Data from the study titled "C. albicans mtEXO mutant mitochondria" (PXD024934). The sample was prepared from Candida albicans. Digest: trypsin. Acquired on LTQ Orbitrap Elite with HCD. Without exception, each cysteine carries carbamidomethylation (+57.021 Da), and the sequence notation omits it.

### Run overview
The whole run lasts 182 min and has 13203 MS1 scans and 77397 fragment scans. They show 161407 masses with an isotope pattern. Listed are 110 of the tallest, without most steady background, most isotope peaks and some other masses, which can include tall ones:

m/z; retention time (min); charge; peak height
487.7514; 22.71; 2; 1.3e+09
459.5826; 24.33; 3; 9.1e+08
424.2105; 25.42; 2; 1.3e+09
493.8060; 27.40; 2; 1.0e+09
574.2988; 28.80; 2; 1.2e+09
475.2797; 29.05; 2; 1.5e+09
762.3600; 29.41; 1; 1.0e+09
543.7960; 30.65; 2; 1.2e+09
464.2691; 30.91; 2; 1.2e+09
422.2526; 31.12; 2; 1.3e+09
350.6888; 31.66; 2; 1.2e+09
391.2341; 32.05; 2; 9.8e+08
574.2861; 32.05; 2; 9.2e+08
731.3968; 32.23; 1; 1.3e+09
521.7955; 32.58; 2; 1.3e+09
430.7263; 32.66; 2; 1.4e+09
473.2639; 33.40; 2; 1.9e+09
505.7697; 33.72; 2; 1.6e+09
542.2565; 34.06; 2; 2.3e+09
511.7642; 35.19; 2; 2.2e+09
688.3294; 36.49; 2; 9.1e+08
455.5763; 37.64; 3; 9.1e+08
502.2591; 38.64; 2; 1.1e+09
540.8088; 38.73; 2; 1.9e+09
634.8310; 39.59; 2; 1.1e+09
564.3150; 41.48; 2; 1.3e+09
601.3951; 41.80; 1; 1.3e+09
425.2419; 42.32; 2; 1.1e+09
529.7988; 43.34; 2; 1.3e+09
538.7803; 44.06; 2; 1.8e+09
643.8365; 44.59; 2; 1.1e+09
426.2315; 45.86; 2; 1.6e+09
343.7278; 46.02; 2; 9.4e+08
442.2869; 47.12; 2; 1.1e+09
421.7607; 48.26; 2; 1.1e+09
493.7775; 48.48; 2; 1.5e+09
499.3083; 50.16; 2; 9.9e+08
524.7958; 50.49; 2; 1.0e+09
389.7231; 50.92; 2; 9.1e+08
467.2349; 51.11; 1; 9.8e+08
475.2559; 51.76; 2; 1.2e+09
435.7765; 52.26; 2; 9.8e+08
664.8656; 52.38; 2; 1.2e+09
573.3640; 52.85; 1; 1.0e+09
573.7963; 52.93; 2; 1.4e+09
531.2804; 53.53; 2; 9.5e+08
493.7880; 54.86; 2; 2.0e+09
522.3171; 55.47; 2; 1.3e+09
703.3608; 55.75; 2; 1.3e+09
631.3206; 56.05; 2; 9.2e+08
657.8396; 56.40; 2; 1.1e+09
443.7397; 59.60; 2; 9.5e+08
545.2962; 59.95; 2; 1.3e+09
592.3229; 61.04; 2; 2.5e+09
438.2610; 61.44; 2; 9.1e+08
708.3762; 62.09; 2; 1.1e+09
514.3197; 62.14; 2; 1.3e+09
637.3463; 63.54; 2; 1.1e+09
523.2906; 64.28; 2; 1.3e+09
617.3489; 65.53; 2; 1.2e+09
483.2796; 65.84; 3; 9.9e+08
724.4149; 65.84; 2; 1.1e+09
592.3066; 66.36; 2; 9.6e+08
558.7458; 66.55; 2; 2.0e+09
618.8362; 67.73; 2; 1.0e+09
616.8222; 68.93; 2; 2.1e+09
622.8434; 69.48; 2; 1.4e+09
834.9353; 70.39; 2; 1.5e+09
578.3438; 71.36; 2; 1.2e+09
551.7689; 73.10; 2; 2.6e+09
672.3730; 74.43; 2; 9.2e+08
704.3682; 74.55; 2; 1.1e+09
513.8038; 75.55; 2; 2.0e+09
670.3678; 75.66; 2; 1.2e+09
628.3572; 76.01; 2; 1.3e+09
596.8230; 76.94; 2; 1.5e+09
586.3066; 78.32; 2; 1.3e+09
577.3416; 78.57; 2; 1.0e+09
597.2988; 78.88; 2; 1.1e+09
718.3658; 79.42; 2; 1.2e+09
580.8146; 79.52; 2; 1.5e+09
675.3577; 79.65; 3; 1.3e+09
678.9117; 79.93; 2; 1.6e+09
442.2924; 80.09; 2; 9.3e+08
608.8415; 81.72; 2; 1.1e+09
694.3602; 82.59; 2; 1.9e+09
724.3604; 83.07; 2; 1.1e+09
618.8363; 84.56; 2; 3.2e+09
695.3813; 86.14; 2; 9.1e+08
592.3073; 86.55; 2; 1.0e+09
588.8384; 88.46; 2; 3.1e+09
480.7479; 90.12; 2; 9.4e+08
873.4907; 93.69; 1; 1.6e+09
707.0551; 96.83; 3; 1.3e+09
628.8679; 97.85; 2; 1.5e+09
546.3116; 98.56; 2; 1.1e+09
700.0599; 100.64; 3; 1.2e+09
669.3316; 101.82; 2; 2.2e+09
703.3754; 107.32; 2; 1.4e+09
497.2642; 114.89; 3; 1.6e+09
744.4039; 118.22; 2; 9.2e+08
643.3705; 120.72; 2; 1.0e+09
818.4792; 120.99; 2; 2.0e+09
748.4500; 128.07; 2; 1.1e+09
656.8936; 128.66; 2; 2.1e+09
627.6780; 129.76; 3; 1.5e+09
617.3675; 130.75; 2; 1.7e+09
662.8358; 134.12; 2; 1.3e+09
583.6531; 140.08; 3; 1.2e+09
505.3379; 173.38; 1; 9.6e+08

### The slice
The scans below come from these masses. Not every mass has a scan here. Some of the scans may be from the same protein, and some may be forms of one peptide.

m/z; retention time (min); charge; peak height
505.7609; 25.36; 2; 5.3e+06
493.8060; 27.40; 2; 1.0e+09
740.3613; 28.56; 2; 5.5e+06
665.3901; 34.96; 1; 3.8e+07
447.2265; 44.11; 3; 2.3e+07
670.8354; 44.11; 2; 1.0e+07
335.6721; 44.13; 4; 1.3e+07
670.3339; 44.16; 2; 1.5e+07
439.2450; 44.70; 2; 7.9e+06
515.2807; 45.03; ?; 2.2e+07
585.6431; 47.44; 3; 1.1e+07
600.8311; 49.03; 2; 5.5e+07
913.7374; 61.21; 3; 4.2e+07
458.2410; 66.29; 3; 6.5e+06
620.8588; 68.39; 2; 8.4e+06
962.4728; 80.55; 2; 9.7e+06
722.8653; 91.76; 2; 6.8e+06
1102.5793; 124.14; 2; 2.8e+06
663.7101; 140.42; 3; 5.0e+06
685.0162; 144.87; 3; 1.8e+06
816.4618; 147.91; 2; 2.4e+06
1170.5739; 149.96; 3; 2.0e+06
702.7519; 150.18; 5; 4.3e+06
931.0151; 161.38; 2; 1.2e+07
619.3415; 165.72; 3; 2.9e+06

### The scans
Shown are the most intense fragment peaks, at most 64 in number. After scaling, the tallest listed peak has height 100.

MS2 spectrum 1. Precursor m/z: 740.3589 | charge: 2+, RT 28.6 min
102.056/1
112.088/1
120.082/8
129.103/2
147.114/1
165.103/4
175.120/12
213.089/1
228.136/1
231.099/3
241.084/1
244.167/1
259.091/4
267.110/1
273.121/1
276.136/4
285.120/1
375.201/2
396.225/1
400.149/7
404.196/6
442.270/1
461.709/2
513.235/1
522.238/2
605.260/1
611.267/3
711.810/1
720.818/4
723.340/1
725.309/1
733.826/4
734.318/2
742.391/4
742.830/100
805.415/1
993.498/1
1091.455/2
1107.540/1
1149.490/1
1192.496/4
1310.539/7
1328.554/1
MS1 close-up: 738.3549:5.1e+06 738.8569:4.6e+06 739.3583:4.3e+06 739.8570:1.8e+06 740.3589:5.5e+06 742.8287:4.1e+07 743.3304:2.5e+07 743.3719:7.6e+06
Possible sequences:
* EEINSTTETVNNK selected as M+1 (confidence 0.90)
Fragment matches:
| m/z | ion |
|---|---|
| 147.114 | y1 |
| 375.201 | y3 |
| 805.415 | y7 |
| 993.498 | y9 |
| 1107.540 | y10 |
| 259.091 | b2 |
| 129.103 | y1-H2O |
| 241.084 | b2-H2O |
| 102.056 | a1 |
| 231.099 | a2 |

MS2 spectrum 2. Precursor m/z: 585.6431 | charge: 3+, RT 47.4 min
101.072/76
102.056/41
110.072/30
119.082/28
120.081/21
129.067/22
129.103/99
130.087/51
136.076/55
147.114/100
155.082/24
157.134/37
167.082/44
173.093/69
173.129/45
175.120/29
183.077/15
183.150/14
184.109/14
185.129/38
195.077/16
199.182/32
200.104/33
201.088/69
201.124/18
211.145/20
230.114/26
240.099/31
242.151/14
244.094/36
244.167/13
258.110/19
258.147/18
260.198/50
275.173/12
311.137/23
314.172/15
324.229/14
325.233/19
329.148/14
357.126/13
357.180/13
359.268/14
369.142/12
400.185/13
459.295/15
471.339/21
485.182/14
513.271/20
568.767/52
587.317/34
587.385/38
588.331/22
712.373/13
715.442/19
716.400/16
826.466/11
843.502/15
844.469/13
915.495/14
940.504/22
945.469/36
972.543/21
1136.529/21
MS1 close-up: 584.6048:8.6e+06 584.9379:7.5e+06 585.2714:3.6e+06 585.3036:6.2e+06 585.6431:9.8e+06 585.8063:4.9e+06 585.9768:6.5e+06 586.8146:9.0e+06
Possible sequences:
* IAEAQAQQAQQEALQK (confidence 0.99)
Fragment matches:
| m/z | ion |
|---|---|
| 147.114 | y1 |
| 275.173 | y2 |
| 459.295 | y4 |
| 588.331 | y5 |
| 716.400 | y6 |
| 844.469 | y7 |
| 915.495 | y8 |
| 185.129 | b2 |
| 314.172 | b3 |
| 513.271 | b5 |
| 712.373 | b7 |
| 129.103 | y1-H2O |
| 130.087 | y1-NH3 |
| 258.147 | y2-NH3 |
| 157.134 | a2 |
| 311.137 | int. EAQ-H2O |
| 329.148 | int. EAQ |
| 400.185 | int. AEAQ |
| 101.072 | Q immonium |
| 102.056 | E immonium |

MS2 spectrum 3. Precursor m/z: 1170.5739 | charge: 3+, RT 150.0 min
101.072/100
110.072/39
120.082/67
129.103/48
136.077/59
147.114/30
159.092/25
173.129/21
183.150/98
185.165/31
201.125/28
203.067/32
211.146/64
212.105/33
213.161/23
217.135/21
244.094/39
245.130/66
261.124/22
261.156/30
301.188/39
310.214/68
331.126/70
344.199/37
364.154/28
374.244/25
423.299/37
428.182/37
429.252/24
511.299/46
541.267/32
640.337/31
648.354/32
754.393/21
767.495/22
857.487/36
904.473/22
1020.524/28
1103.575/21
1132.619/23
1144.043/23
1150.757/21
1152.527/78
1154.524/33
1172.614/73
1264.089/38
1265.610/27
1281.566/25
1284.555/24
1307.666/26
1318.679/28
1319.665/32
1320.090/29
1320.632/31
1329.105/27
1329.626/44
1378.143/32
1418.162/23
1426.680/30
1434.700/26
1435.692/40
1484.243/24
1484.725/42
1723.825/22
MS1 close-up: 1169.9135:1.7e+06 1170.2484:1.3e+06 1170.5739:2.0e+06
Possible sequences:
* SDQPIVLVEGGQSTSSEAFQEWIEELHHLNK selected as M+2 (confidence 0.80)
* SDQPIVLVEGGQSTSSEAFQ[+0.9840]EWIEELHHLNK selected as M+1 (confidence 0.05)
Either deamidation, or the instrument picked a heavier isotope.
Fragment matches (top candidate):
| m/z | ion |
|---|---|
| 147.114 | y1 |
| 261.156 | y2 |
| 374.244 | y3 |
| 511.299 | y4 |
| 648.354 | y5 |
| 1132.619 | y9 |
| 1318.679 | y10 |
| 1264.089 | y22++ |
| 1378.143 | y24++ |
| 1434.700 | y25++ |
| 1484.243 | y26++ |
| 203.067 | b2 |
| 331.126 | b3 |
| 428.182 | b4 |
| 541.267 | b5 |
| 640.337 | b6 |
| 129.103 | y1-H2O |
| 1320.090 | y23-NH3++ |
| 1020.524 | b10-H2O |
| 244.094 | int. EGG |
| 310.214 | int. PIV |
| 423.299 | int. PIVL |
| 101.072 | Q immonium |
| 110.072 | H immonium |
| 120.082 | F immonium |
| 159.092 | W immonium |

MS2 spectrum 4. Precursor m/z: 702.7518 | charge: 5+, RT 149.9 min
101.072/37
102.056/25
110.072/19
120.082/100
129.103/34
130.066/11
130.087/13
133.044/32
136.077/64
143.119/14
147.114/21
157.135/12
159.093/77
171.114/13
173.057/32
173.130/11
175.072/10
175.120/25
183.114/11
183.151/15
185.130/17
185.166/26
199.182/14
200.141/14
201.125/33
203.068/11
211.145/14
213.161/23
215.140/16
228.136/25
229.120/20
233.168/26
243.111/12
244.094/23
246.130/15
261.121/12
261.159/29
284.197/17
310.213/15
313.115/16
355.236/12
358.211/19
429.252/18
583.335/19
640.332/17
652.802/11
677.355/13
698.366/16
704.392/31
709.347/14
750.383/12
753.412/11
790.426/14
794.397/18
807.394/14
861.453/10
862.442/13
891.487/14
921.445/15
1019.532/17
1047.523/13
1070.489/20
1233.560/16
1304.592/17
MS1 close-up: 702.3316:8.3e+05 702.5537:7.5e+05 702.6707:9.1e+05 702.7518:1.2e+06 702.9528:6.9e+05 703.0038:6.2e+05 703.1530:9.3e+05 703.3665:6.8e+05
Possible sequences:
* SDQPIVLVEGGQSTSSEAFQEWIEELHHLNK selected as M+2 (confidence 0.55)
Fragment matches:
| m/z | ion |
|---|---|
| 147.114 | y1 |
| 261.159 | y2 |
| 1019.532 | y8 |
| 203.068 | b2 |
| 640.332 | b6 |
| 753.412 | b7 |
| 129.103 | y1-H2O |
| 130.087 | y1-NH3 |
| 313.115 | b3-H2O |
| 175.072 | a2 |
| 243.111 | int. GGQ |
| 244.094 | int. EGG |
| 310.213 | int. PIV |
| 101.072 | Q immonium |
| 102.056 | E immonium |
| 110.072 | H immonium |
| 120.082 | F immonium |
| 159.093 | W immonium |

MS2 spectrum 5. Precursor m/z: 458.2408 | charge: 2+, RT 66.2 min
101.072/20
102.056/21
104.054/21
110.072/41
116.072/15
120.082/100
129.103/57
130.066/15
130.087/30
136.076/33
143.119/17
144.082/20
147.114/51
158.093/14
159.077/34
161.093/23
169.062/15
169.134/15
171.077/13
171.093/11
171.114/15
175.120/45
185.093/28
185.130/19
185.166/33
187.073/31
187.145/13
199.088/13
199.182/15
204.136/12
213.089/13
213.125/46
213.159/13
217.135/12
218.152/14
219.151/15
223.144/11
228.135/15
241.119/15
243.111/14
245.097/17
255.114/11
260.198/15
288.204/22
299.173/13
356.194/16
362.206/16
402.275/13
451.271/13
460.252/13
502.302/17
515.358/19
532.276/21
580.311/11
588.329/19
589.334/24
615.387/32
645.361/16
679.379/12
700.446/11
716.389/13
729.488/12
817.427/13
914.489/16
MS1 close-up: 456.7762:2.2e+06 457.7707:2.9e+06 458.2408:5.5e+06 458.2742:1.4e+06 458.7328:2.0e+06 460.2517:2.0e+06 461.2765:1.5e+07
Possible sequences: no confident match

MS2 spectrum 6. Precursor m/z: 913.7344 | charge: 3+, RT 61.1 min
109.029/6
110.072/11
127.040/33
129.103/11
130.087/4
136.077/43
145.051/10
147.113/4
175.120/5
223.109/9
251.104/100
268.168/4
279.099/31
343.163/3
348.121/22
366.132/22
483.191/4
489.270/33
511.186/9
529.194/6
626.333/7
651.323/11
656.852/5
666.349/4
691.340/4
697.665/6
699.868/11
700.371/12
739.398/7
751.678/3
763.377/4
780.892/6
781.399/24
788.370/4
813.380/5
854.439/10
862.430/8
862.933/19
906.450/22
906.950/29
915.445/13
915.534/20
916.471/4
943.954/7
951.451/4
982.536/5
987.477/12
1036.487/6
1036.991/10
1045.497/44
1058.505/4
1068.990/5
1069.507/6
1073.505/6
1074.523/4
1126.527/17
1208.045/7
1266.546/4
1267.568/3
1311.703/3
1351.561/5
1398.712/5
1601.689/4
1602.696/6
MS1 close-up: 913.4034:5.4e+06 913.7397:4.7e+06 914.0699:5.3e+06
Possible sequences: no confident match

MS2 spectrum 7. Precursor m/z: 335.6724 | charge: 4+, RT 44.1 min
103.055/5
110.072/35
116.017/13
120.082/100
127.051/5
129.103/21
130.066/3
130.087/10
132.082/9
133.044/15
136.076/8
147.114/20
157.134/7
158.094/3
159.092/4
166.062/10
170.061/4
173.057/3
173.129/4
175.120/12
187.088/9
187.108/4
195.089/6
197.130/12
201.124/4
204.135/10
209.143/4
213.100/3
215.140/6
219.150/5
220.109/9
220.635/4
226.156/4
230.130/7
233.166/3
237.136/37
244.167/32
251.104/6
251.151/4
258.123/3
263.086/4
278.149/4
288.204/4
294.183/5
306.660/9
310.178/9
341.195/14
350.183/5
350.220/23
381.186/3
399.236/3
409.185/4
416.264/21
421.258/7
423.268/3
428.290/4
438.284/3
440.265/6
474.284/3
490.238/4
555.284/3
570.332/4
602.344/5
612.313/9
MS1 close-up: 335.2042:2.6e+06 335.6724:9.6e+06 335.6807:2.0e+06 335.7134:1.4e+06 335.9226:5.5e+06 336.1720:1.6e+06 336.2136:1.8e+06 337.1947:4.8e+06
Possible sequences:
* VHLACFGDVHGK (confidence 0.99)
Fragment matches:
| m/z | ion |
|---|---|
| 147.114 | y1 |
| 204.135 | y2 |
| 341.195 | y3 |
| 440.265 | y4 |
| 220.635 | y4++ |
| 278.149 | y5++ |
| 612.313 | y6 |
| 306.660 | y6++ |
| 237.136 | b2 |
| 350.220 | b3 |
| 421.258 | b4 |
| 129.103 | y1-H2O |
| 130.087 | y1-NH3 |
| 187.108 | y2-NH3 |
| 209.143 | a2 |
| 173.057 | int. GD |
| 195.089 | int. HG |
| 251.151 | int. HL |
| 409.185 | int. GDVH |
| 110.072 | H immonium |
| 120.082 | F immonium |
| 133.044 | C(cam) immonium |

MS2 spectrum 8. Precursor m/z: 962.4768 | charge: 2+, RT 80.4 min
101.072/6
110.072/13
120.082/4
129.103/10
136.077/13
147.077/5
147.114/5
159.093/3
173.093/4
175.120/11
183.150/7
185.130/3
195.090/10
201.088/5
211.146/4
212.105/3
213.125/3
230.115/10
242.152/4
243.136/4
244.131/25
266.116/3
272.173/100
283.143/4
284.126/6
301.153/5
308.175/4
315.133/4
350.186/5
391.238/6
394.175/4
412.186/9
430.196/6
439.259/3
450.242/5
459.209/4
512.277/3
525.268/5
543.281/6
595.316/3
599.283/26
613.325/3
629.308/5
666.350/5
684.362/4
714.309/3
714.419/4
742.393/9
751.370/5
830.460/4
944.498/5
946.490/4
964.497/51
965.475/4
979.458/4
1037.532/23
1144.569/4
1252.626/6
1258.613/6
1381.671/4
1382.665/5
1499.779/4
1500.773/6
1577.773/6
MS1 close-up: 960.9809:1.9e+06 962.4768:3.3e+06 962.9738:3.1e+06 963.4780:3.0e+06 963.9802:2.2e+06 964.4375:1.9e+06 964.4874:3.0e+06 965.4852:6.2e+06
Possible sequences:
* EATQLESQPLLDPDDPR (confidence 0.99)
Fragment matches:
| m/z | ion |
|---|---|
| 175.120 | y1 |
| 272.173 | y2 |
| 599.283 | y5 |
| 714.309 | y6 |
| 1037.532 | y9 |
| 1252.626 | y11 |
| 1381.671 | y12 |
| 201.088 | b2 |
| 430.196 | b4 |
| 543.281 | b5 |
| 284.126 | b3-H2O |
| 412.186 | b4-H2O |
| 525.268 | b5-H2O |
| 173.093 | a2 |
| 283.143 | int. ATQ-H2O |
| 301.153 | int. ATQ |
| 439.259 | int. PLLD |
| 101.072 | Q immonium |
| 1382.665 | y12 13C |

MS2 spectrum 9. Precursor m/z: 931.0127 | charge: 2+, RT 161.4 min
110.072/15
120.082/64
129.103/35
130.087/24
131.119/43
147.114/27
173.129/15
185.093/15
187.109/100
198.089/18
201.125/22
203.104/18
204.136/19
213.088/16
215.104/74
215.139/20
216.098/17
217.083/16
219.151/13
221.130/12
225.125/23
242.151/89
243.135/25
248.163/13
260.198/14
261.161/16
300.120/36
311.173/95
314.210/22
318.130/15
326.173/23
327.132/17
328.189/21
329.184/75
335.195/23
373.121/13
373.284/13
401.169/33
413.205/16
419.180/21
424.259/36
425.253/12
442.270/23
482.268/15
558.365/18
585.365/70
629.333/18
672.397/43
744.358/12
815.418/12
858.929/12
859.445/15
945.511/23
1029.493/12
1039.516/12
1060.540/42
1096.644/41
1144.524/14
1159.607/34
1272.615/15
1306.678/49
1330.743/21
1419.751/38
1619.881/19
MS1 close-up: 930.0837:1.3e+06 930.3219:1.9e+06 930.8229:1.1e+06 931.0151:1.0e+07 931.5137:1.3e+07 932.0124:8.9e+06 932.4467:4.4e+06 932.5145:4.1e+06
Possible sequences:
* IQSILFVDSWSPDLLK (confidence 0.99)
Fragment matches:
| m/z | ion |
|---|---|
| 147.114 | y1 |
| 260.198 | y2 |
| 373.284 | y3 |
| 585.365 | y5 |
| 672.397 | y6 |
| 945.511 | y8 |
| 1060.540 | y9 |
| 1159.607 | y10 |
| 1306.678 | y11 |
| 1419.751 | y12 |
| 1619.881 | y14 |
| 242.151 | b2 |
| 329.184 | b3 |
| 442.270 | b4 |
| 129.103 | y1-H2O |
| 130.087 | y1-NH3 |
| 225.125 | b2-NH3 |
| 311.173 | b3-H2O |
| 424.259 | b4-H2O |
| 173.129 | int. SI-CO |
| 185.093 | int. SP |
| 187.109 | int. VD-CO |
| 198.089 | int. QS-H2O |
| 201.125 | int. SI |
| 213.088 | int. PD |
| 215.104 | int. VD |
| 216.098 | int. QS |
| 261.161 | int. LF |
| 300.120 | int. SPD |
| 314.210 | int. SIL |
| 326.173 | int. PDL |
| 413.205 | int. SPDL |
| 120.082 | F immonium |

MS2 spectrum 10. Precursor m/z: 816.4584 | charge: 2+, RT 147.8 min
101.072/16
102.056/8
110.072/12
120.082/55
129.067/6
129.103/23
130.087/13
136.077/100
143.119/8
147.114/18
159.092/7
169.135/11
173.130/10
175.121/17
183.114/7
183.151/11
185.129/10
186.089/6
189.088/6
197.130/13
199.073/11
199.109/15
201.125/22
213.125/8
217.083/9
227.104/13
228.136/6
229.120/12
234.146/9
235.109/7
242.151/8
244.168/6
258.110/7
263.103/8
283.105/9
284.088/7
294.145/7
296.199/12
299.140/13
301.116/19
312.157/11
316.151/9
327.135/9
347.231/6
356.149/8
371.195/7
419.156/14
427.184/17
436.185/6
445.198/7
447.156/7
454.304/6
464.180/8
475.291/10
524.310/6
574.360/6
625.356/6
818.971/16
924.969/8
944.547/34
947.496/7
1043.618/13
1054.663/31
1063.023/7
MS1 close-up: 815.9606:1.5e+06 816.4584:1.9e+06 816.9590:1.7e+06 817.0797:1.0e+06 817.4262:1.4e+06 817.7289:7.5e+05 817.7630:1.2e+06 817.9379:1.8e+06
Possible sequences:
* QGDYLPVVIDTVLAK selected as M+1 (confidence 0.70)
Fragment matches:
| m/z | ion |
|---|---|
| 147.114 | y1 |
| 1054.663 | y10 |
| 186.089 | b2 |
| 301.116 | b3 |
| 464.180 | b4 |
| 129.103 | y1-H2O |
| 130.087 | y1-NH3 |
| 201.125 | y2-NH3 |
| 283.105 | b3-H2O |
| 284.088 | b3-NH3 |
| 447.156 | b4-NH3 |
| 101.072 | a1 |
| 436.185 | a4 |
| 296.199 | int. PVV |
| 316.151 | int. DTV |
| 524.310 | int. PVVID |
| 625.356 | int. PVVIDT |
| 136.077 | Y immonium |

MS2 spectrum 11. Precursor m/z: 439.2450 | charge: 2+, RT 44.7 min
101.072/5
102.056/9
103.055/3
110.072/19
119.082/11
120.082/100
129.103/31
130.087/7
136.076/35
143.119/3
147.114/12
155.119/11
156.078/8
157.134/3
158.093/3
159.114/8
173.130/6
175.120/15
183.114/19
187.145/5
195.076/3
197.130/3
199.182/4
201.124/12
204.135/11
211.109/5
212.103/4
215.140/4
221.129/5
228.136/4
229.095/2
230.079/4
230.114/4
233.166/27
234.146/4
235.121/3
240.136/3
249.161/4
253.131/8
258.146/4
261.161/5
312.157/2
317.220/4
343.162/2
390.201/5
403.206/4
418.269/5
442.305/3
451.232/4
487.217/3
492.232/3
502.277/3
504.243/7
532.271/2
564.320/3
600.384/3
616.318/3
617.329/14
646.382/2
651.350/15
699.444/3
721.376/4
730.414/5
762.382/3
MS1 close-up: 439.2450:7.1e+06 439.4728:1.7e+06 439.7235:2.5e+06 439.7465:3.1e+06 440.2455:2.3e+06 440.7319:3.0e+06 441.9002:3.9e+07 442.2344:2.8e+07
Possible sequences:
* FLINNEK (confidence 0.98)
Fragment matches:
| m/z | ion |
|---|---|
| 147.114 | y1 |
| 390.201 | y3 |
| 504.243 | y4 |
| 617.329 | y5 |
| 730.414 | y6 |
| 261.161 | b2 |
| 129.103 | y1-H2O |
| 130.087 | y1-NH3 |
| 258.146 | y2-H2O |
| 487.217 | y4-NH3 |
| 233.166 | a2 |
| 102.056 | E immonium |
| 120.082 | F immonium |

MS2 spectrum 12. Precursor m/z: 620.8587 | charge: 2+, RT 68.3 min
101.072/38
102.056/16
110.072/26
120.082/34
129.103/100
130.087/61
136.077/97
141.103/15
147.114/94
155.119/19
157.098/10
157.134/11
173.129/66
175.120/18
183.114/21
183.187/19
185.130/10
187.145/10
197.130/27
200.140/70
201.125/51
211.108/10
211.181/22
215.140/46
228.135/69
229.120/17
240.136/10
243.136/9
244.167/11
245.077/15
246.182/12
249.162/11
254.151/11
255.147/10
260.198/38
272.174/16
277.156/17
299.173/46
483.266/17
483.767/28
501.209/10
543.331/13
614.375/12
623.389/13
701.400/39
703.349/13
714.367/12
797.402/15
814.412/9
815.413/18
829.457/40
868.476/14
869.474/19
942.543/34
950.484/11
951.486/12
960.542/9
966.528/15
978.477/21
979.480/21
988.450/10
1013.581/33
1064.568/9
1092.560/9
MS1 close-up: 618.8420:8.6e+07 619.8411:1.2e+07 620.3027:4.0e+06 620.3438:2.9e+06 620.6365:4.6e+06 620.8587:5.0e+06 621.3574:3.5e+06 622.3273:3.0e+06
Possible sequences:
* NLALQSAGLTPR (confidence 0.99)
Fragment matches:
| m/z | ion |
|---|---|
| 175.120 | y1 |
| 272.174 | y2 |
| 543.331 | y5 |
| 701.400 | y7 |
| 829.457 | y8 |
| 942.543 | y9 |
| 1013.581 | y10 |
| 228.135 | b2 |
| 299.173 | b3 |
| 255.147 | y2-NH3 |
| 211.108 | b2-NH3 |
| 200.140 | a2 |
| 101.072 | Q immonium |

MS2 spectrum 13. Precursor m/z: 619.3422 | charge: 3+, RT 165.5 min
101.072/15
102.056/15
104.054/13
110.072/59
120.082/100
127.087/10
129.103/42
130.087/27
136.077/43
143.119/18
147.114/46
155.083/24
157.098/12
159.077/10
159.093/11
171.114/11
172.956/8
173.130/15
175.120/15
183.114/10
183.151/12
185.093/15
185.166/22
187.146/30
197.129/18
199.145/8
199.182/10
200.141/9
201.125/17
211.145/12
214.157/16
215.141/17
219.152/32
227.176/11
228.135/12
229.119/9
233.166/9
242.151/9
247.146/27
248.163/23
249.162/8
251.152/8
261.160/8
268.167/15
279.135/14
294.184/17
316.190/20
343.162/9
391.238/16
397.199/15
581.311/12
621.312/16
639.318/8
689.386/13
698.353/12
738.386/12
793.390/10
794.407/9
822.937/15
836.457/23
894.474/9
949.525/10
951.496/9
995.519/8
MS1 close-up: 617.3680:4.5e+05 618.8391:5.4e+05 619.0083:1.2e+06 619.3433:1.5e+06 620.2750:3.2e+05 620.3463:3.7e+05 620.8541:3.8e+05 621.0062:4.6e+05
Possible sequences: unknown

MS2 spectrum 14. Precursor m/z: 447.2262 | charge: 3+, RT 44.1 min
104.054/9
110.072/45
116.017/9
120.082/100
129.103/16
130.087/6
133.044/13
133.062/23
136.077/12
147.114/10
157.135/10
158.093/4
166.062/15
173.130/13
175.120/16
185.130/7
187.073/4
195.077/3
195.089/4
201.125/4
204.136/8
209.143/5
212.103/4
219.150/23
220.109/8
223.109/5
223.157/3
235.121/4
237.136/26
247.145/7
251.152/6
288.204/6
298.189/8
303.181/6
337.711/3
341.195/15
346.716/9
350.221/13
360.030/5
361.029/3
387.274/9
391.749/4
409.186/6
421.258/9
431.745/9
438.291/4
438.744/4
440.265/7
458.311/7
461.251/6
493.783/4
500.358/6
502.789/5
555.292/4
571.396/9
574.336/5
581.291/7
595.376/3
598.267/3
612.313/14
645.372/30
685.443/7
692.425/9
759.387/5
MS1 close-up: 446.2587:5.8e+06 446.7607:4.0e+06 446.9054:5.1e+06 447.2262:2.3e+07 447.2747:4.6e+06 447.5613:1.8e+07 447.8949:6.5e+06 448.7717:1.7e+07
The same neutral mass as scan 7, in a different charge state and at about the same time. The peaks in common include that scan's b2, b3, b4, y1, y2, y3, y4 and y6.
Possible sequences:
* VHLACFGDVHGK (confidence 0.99)
Fragment matches:
| m/z | ion |
|---|---|
| 147.114 | y1 |
| 204.136 | y2 |
| 341.195 | y3 |
| 440.265 | y4 |
| 555.292 | y5 |
| 612.313 | y6 |
| 759.387 | y7 |
| 237.136 | b2 |
| 350.221 | b3 |
| 421.258 | b4 |
| 581.291 | b5 |
| 129.103 | y1-H2O |
| 130.087 | y1-NH3 |
| 209.143 | a2 |
| 157.135 | int. LA-CO |
| 185.130 | int. LA |
| 195.089 | int. HG |
| 223.157 | int. HL-CO |
| 251.152 | int. HL |
| 409.186 | int. GDVH |
| 110.072 | H immonium |
| 120.082 | F immonium |
| 133.044 | C(cam) immonium |

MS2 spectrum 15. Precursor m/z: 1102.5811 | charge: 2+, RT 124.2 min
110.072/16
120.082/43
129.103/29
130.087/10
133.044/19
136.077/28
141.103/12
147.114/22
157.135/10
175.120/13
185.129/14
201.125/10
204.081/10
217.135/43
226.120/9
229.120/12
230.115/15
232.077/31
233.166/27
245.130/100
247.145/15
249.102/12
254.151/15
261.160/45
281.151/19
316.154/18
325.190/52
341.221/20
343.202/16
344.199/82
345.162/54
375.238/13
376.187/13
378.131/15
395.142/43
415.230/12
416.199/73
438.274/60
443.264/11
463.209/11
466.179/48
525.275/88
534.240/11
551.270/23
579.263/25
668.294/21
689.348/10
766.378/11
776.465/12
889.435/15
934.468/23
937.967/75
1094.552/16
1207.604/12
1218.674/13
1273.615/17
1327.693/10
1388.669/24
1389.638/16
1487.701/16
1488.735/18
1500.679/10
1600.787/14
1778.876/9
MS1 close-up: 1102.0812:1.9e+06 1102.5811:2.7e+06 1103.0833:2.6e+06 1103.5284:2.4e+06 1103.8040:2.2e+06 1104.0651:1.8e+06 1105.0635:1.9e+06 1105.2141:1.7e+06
Possible sequences:
* FLTQLLVDNGNVVNEGDSIR selected as M+1 (confidence 0.75)
Fragment matches:
| m/z | ion |
|---|---|
| 175.120 | y1 |
| 375.238 | y3 |
| 889.435 | y8 |
| 1273.615 | y12 |
| 1487.701 | y14 |
| 1600.787 | y15 |
| 261.160 | b2 |
| 344.199 | b3-H2O |
| 233.166 | a2 |
| 120.082 | F immonium |

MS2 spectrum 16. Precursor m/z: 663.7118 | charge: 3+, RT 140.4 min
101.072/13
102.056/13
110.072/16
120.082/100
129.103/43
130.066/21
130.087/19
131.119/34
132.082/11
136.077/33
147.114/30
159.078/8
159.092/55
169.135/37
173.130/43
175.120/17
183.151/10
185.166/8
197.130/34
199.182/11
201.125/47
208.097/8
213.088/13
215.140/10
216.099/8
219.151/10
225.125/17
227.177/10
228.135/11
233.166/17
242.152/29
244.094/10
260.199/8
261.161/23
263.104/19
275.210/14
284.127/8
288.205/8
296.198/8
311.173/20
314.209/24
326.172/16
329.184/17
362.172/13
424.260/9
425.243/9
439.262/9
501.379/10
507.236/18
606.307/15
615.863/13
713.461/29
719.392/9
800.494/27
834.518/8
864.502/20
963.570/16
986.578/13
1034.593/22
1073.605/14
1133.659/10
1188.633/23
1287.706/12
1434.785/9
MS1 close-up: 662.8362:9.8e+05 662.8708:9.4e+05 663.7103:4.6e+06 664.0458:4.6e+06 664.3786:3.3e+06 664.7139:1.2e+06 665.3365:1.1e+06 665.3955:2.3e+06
Relative to scan 9, the neutral mass is about 128.10 Da heavier. The peaks in common include scan 9's b2, b3 and y1. Shifted by that mass: that scan's y3 to 501.379 (y4 here), y5 to 713.461 (y6 here), y6 to 800.494 (y7 here), y8 to 1073.605 (y9 here), y9 to 1188.633 (y10 here).
Possible sequences:
* IQSILFVDSWSPDLLKK (confidence 0.99)
Fragment matches:
| m/z | ion |
|---|---|
| 147.114 | y1 |
| 275.210 | y2 |
| 501.379 | y4 |
| 713.461 | y6 |
| 800.494 | y7 |
| 986.578 | y8 |
| 1073.605 | y9 |
| 1188.633 | y10 |
| 1287.706 | y11 |
| 1434.785 | y12 |
| 242.152 | b2 |
| 329.184 | b3 |
| 129.103 | y1-H2O |
| 130.087 | y1-NH3 |
| 225.125 | b2-NH3 |
| 311.173 | b3-H2O |
| 424.260 | b4-H2O |
| 425.243 | b4-NH3 |
| 296.198 | int. SIL-H2O |
| 314.209 | int. SIL |
| 326.172 | int. PDL |
| 362.172 | int. FVD |
| 439.262 | int. PDLL |
| 101.072 | Q immonium |
| 120.082 | F immonium |
| 159.092 | W immonium |

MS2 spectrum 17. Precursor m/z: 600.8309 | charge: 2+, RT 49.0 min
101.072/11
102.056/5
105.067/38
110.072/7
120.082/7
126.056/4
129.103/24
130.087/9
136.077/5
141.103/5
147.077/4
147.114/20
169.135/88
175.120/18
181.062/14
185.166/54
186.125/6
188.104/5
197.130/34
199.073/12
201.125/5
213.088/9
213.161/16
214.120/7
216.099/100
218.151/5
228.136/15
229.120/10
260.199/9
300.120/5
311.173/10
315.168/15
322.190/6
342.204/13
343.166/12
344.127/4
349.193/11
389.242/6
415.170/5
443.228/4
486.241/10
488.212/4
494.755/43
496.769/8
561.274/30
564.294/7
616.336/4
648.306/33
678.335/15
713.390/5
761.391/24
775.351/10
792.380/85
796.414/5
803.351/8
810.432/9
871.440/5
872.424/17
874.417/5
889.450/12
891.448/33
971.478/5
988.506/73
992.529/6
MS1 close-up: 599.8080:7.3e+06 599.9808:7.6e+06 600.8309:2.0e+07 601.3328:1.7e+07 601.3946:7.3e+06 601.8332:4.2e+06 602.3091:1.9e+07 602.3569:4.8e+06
Possible sequences:
* LVPVNNNQFR (confidence 0.99)
Fragment matches:
| m/z | ion |
|---|---|
| 175.120 | y1 |
| 322.190 | y2 |
| 564.294 | y4 |
| 678.335 | y5 |
| 792.380 | y6 |
| 891.448 | y7 |
| 988.506 | y8 |
| 494.755 | y8++ |
| 213.161 | b2 |
| 775.351 | y6-NH3 |
| 874.417 | y7-NH3 |
| 971.478 | y8-NH3 |
| 486.241 | y8-NH3++ |
| 185.166 | a2 |
| 311.173 | int. PVN |
| 101.072 | Q immonium |
| 120.082 | F immonium |

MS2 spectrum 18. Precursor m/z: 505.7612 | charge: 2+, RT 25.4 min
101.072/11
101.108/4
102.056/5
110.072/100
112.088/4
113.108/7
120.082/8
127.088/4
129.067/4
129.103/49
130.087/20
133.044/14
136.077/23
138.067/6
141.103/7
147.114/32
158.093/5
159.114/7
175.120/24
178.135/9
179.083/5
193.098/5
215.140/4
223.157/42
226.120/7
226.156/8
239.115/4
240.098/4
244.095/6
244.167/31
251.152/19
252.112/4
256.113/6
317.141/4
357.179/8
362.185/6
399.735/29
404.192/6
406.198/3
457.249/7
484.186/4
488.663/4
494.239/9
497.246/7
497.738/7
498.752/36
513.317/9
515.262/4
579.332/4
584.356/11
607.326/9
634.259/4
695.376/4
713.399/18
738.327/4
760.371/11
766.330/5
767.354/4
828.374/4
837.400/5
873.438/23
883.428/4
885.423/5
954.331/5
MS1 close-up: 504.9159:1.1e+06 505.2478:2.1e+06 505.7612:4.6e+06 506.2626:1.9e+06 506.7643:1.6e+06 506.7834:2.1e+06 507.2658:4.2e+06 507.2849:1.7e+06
Possible sequences:
* HIENLCPK (confidence 0.99)
Fragment matches:
| m/z | ion |
|---|---|
| 147.114 | y1 |
| 244.167 | y2 |
| 760.371 | y6 |
| 251.152 | b2 |
| 494.239 | b4 |
| 607.326 | b5 |
| 767.354 | b6 |
| 129.103 | y1-H2O |
| 130.087 | y1-NH3 |
| 226.156 | y2-H2O |
| 362.185 | b3-H2O |
| 223.157 | a2 |
| 579.332 | a5 |
| 497.246 | parent-NH3++ |
| 244.095 | int. EN |
| 357.179 | int. IEN |
| 101.108 | K immonium |
| 102.056 | E immonium |
| 110.072 | H immonium |
| 133.044 | C(cam) immonium |

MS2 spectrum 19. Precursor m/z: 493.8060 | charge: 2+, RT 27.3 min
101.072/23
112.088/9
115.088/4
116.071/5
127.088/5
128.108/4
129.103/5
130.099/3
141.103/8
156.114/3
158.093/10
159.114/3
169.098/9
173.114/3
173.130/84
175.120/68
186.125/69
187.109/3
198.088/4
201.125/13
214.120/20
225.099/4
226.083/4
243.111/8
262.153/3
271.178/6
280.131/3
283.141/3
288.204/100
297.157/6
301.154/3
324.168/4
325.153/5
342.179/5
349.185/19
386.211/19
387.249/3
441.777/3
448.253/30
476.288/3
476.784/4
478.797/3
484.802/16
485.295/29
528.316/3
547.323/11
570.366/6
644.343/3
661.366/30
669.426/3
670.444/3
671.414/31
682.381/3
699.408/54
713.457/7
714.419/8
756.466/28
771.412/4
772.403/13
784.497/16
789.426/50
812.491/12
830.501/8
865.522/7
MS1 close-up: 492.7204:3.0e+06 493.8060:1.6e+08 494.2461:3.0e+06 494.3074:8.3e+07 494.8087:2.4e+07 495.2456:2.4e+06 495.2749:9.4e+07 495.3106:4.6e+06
Possible sequences: unidentified

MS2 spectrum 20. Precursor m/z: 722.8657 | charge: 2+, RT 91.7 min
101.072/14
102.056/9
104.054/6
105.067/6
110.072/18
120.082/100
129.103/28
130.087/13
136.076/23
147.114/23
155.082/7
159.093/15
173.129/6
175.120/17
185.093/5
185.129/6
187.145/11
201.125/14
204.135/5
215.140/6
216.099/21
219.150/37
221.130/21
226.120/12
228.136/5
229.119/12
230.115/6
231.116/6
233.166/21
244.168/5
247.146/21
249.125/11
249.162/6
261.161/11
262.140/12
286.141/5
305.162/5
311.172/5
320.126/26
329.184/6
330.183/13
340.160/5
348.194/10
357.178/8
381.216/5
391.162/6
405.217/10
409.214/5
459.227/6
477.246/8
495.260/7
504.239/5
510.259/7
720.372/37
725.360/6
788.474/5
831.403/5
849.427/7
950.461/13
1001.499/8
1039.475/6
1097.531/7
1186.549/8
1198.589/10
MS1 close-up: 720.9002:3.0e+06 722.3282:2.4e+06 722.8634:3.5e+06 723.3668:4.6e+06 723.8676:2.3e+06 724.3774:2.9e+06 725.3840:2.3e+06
Possible sequences:
* VFTFTEPQNSFK (confidence 0.99)
Fragment matches:
| m/z | ion |
|---|---|
| 147.114 | y1 |
| 381.216 | y3 |
| 720.372 | y6 |
| 849.427 | y7 |
| 1097.531 | y9 |
| 1198.589 | y10 |
| 247.146 | b2 |
| 348.194 | b3 |
| 495.260 | b4 |
| 725.360 | b6 |
| 950.461 | b8 |
| 129.103 | y1-H2O |
| 130.087 | y1-NH3 |
| 831.403 | y7-H2O |
| 330.183 | b3-H2O |
| 477.246 | b4-H2O |
| 219.150 | a2 |
| 221.130 | int. FT-CO |
| 226.120 | int. PQ |
| 231.116 | int. FT-H2O |
| 249.125 | int. FT |
| 101.072 | Q immonium |
| 102.056 | E immonium |
| 120.082 | F immonium |

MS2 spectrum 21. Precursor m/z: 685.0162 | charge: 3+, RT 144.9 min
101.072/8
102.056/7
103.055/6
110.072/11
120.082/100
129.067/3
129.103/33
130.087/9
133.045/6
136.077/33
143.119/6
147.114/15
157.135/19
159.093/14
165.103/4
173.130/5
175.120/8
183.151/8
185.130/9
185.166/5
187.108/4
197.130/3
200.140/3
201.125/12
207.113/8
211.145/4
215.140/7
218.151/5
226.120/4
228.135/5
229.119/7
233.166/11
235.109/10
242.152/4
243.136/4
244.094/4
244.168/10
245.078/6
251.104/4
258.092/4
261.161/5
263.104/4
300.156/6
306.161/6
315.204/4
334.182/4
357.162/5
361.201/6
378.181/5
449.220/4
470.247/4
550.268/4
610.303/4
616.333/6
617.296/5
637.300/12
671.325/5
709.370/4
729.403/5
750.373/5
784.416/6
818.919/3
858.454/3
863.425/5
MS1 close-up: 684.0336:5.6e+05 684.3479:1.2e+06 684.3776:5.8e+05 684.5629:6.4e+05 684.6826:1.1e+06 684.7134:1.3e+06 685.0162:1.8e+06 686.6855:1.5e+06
Possible sequences:
* DAKPCVIFFDELDSVAPK selected as M+2 (confidence 0.90)
Fragment matches:
| m/z | ion |
|---|---|
| 147.114 | y1 |
| 244.168 | y2 |
| 315.204 | y3 |
| 616.333 | y6 |
| 858.454 | y8 |
| 671.325 | b6 |
| 784.416 | b7 |
| 129.103 | y1-H2O |
| 130.087 | y1-NH3 |
| 242.152 | y5-H2O++ |
| 300.156 | y6-NH3++ |
| 357.162 | int. PCV |
| 470.247 | int. PCVI |
| 102.056 | E immonium |
| 120.082 | F immonium |
| 133.045 | C(cam) immonium |

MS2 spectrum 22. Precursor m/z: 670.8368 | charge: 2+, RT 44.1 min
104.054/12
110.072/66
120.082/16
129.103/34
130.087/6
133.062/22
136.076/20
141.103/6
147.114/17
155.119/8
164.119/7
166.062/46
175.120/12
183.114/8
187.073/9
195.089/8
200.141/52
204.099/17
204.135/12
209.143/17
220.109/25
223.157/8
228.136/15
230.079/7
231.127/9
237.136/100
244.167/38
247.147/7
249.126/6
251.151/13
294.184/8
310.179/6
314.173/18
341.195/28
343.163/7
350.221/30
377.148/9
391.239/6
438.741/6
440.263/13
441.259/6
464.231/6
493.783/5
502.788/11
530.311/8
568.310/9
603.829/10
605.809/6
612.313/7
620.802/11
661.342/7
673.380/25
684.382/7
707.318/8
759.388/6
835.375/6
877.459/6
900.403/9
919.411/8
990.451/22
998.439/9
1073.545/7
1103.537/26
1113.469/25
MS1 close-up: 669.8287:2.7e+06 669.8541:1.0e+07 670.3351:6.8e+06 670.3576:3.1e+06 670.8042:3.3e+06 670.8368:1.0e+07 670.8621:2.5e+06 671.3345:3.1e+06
Possible sequences:
* VHLACFGDVHGK selected as M+1 (confidence 0.99)
Fragment matches:
| m/z | ion |
|---|---|
| 147.114 | y1 |
| 204.135 | y2 |
| 341.195 | y3 |
| 440.263 | y4 |
| 612.313 | y6 |
| 759.388 | y7 |
| 919.411 | y8 |
| 990.451 | y9 |
| 1103.537 | y10 |
| 620.802 | y11++ |
| 237.136 | b2 |
| 350.221 | b3 |
| 900.403 | b8 |
| 129.103 | y1-H2O |
| 130.087 | y1-NH3 |
| 209.143 | a2 |
| 110.072 | H immonium |
| 120.082 | F immonium |

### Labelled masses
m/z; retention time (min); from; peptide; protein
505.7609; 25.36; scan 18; HIENLCPK; PEX6
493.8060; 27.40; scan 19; unlabelled; -
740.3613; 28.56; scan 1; EEINSTTETVNNK selected as M+1; PEX6
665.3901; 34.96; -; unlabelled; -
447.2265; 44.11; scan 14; VHLACFGDVHGK; AB hydrolase-1 domain-containing protein (A0A1D8PPA2)
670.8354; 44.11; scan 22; VHLACFGDVHGK selected as M+1; AB hydrolase-1 domain-containing protein (A0A1D8PPA2)
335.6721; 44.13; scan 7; VHLACFGDVHGK; AB hydrolase-1 domain-containing protein (A0A1D8PPA2)
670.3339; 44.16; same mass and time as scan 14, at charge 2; VHLACFGDVHGK; AB hydrolase-1 domain-containing protein (A0A1D8PPA2)
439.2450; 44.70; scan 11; FLINNEK; PEX6
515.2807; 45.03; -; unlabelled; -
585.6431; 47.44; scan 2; IAEAQAQQAQQEALQK; EGD2
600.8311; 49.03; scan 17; LVPVNNNQFR; AB hydrolase-1 domain-containing protein (A0A1D8PPA2)
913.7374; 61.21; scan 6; unlabelled; -
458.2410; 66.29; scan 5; unlabelled; -
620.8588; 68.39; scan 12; NLALQSAGLTPR; PEX6
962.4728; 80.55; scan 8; EATQLESQPLLDPDDPR; AB hydrolase-1 domain-containing protein (A0A1D8PPA2)
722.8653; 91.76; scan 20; VFTFTEPQNSFK; PEX6
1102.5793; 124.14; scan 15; FLTQLLVDNGNVVNEGDSIR selected as M+1 (uncertain); PEX6, if the peptide is right
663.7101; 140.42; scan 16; IQSILFVDSWSPDLLKK; AB hydrolase-1 domain-containing protein (A0A1D8PPA2)
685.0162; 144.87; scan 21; DAKPCVIFFDELDSVAPK selected as M+2; PEX6
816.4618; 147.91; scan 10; QGDYLPVVIDTVLAK selected as M+1 (uncertain); PEX6, if the peptide is right
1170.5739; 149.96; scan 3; SDQPIVLVEGGQSTSSEAFQEWIEELHHLNK selected as M+2 (uncertain); AB hydrolase-1 domain-containing protein (A0A1D8PPA2)
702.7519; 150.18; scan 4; SDQPIVLVEGGQSTSSEAFQEWIEELHHLNK selected as M+2 (uncertain); AB hydrolase-1 domain-containing protein (A0A1D8PPA2), if the peptide is right
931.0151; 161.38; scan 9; IQSILFVDSWSPDLLK; AB hydrolase-1 domain-containing protein (A0A1D8PPA2)
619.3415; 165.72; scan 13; unlabelled; -

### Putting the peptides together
- Scans 1, 11, 12, 18, 20 and 21: 6 peptides of Peroxisomal ATPase PEX6 (PEX6, Q59ZE6). These scans cover residues 55-67, 325-336, 623-630, 702-708, 731-742 and 905-922 of its 1157 residues. Scans 10 and 15 may belong here too.
- Scans 3, 7, 8, 9, 14, 16, 17 and 22: 6 peptides of AB hydrolase-1 domain-containing protein (CAALFM_C600250WA, A0A1D8PPA2). These scans cover residues 38-54, 245-297 and 364-380 of its 548 residues. Scan 4 may belong here too.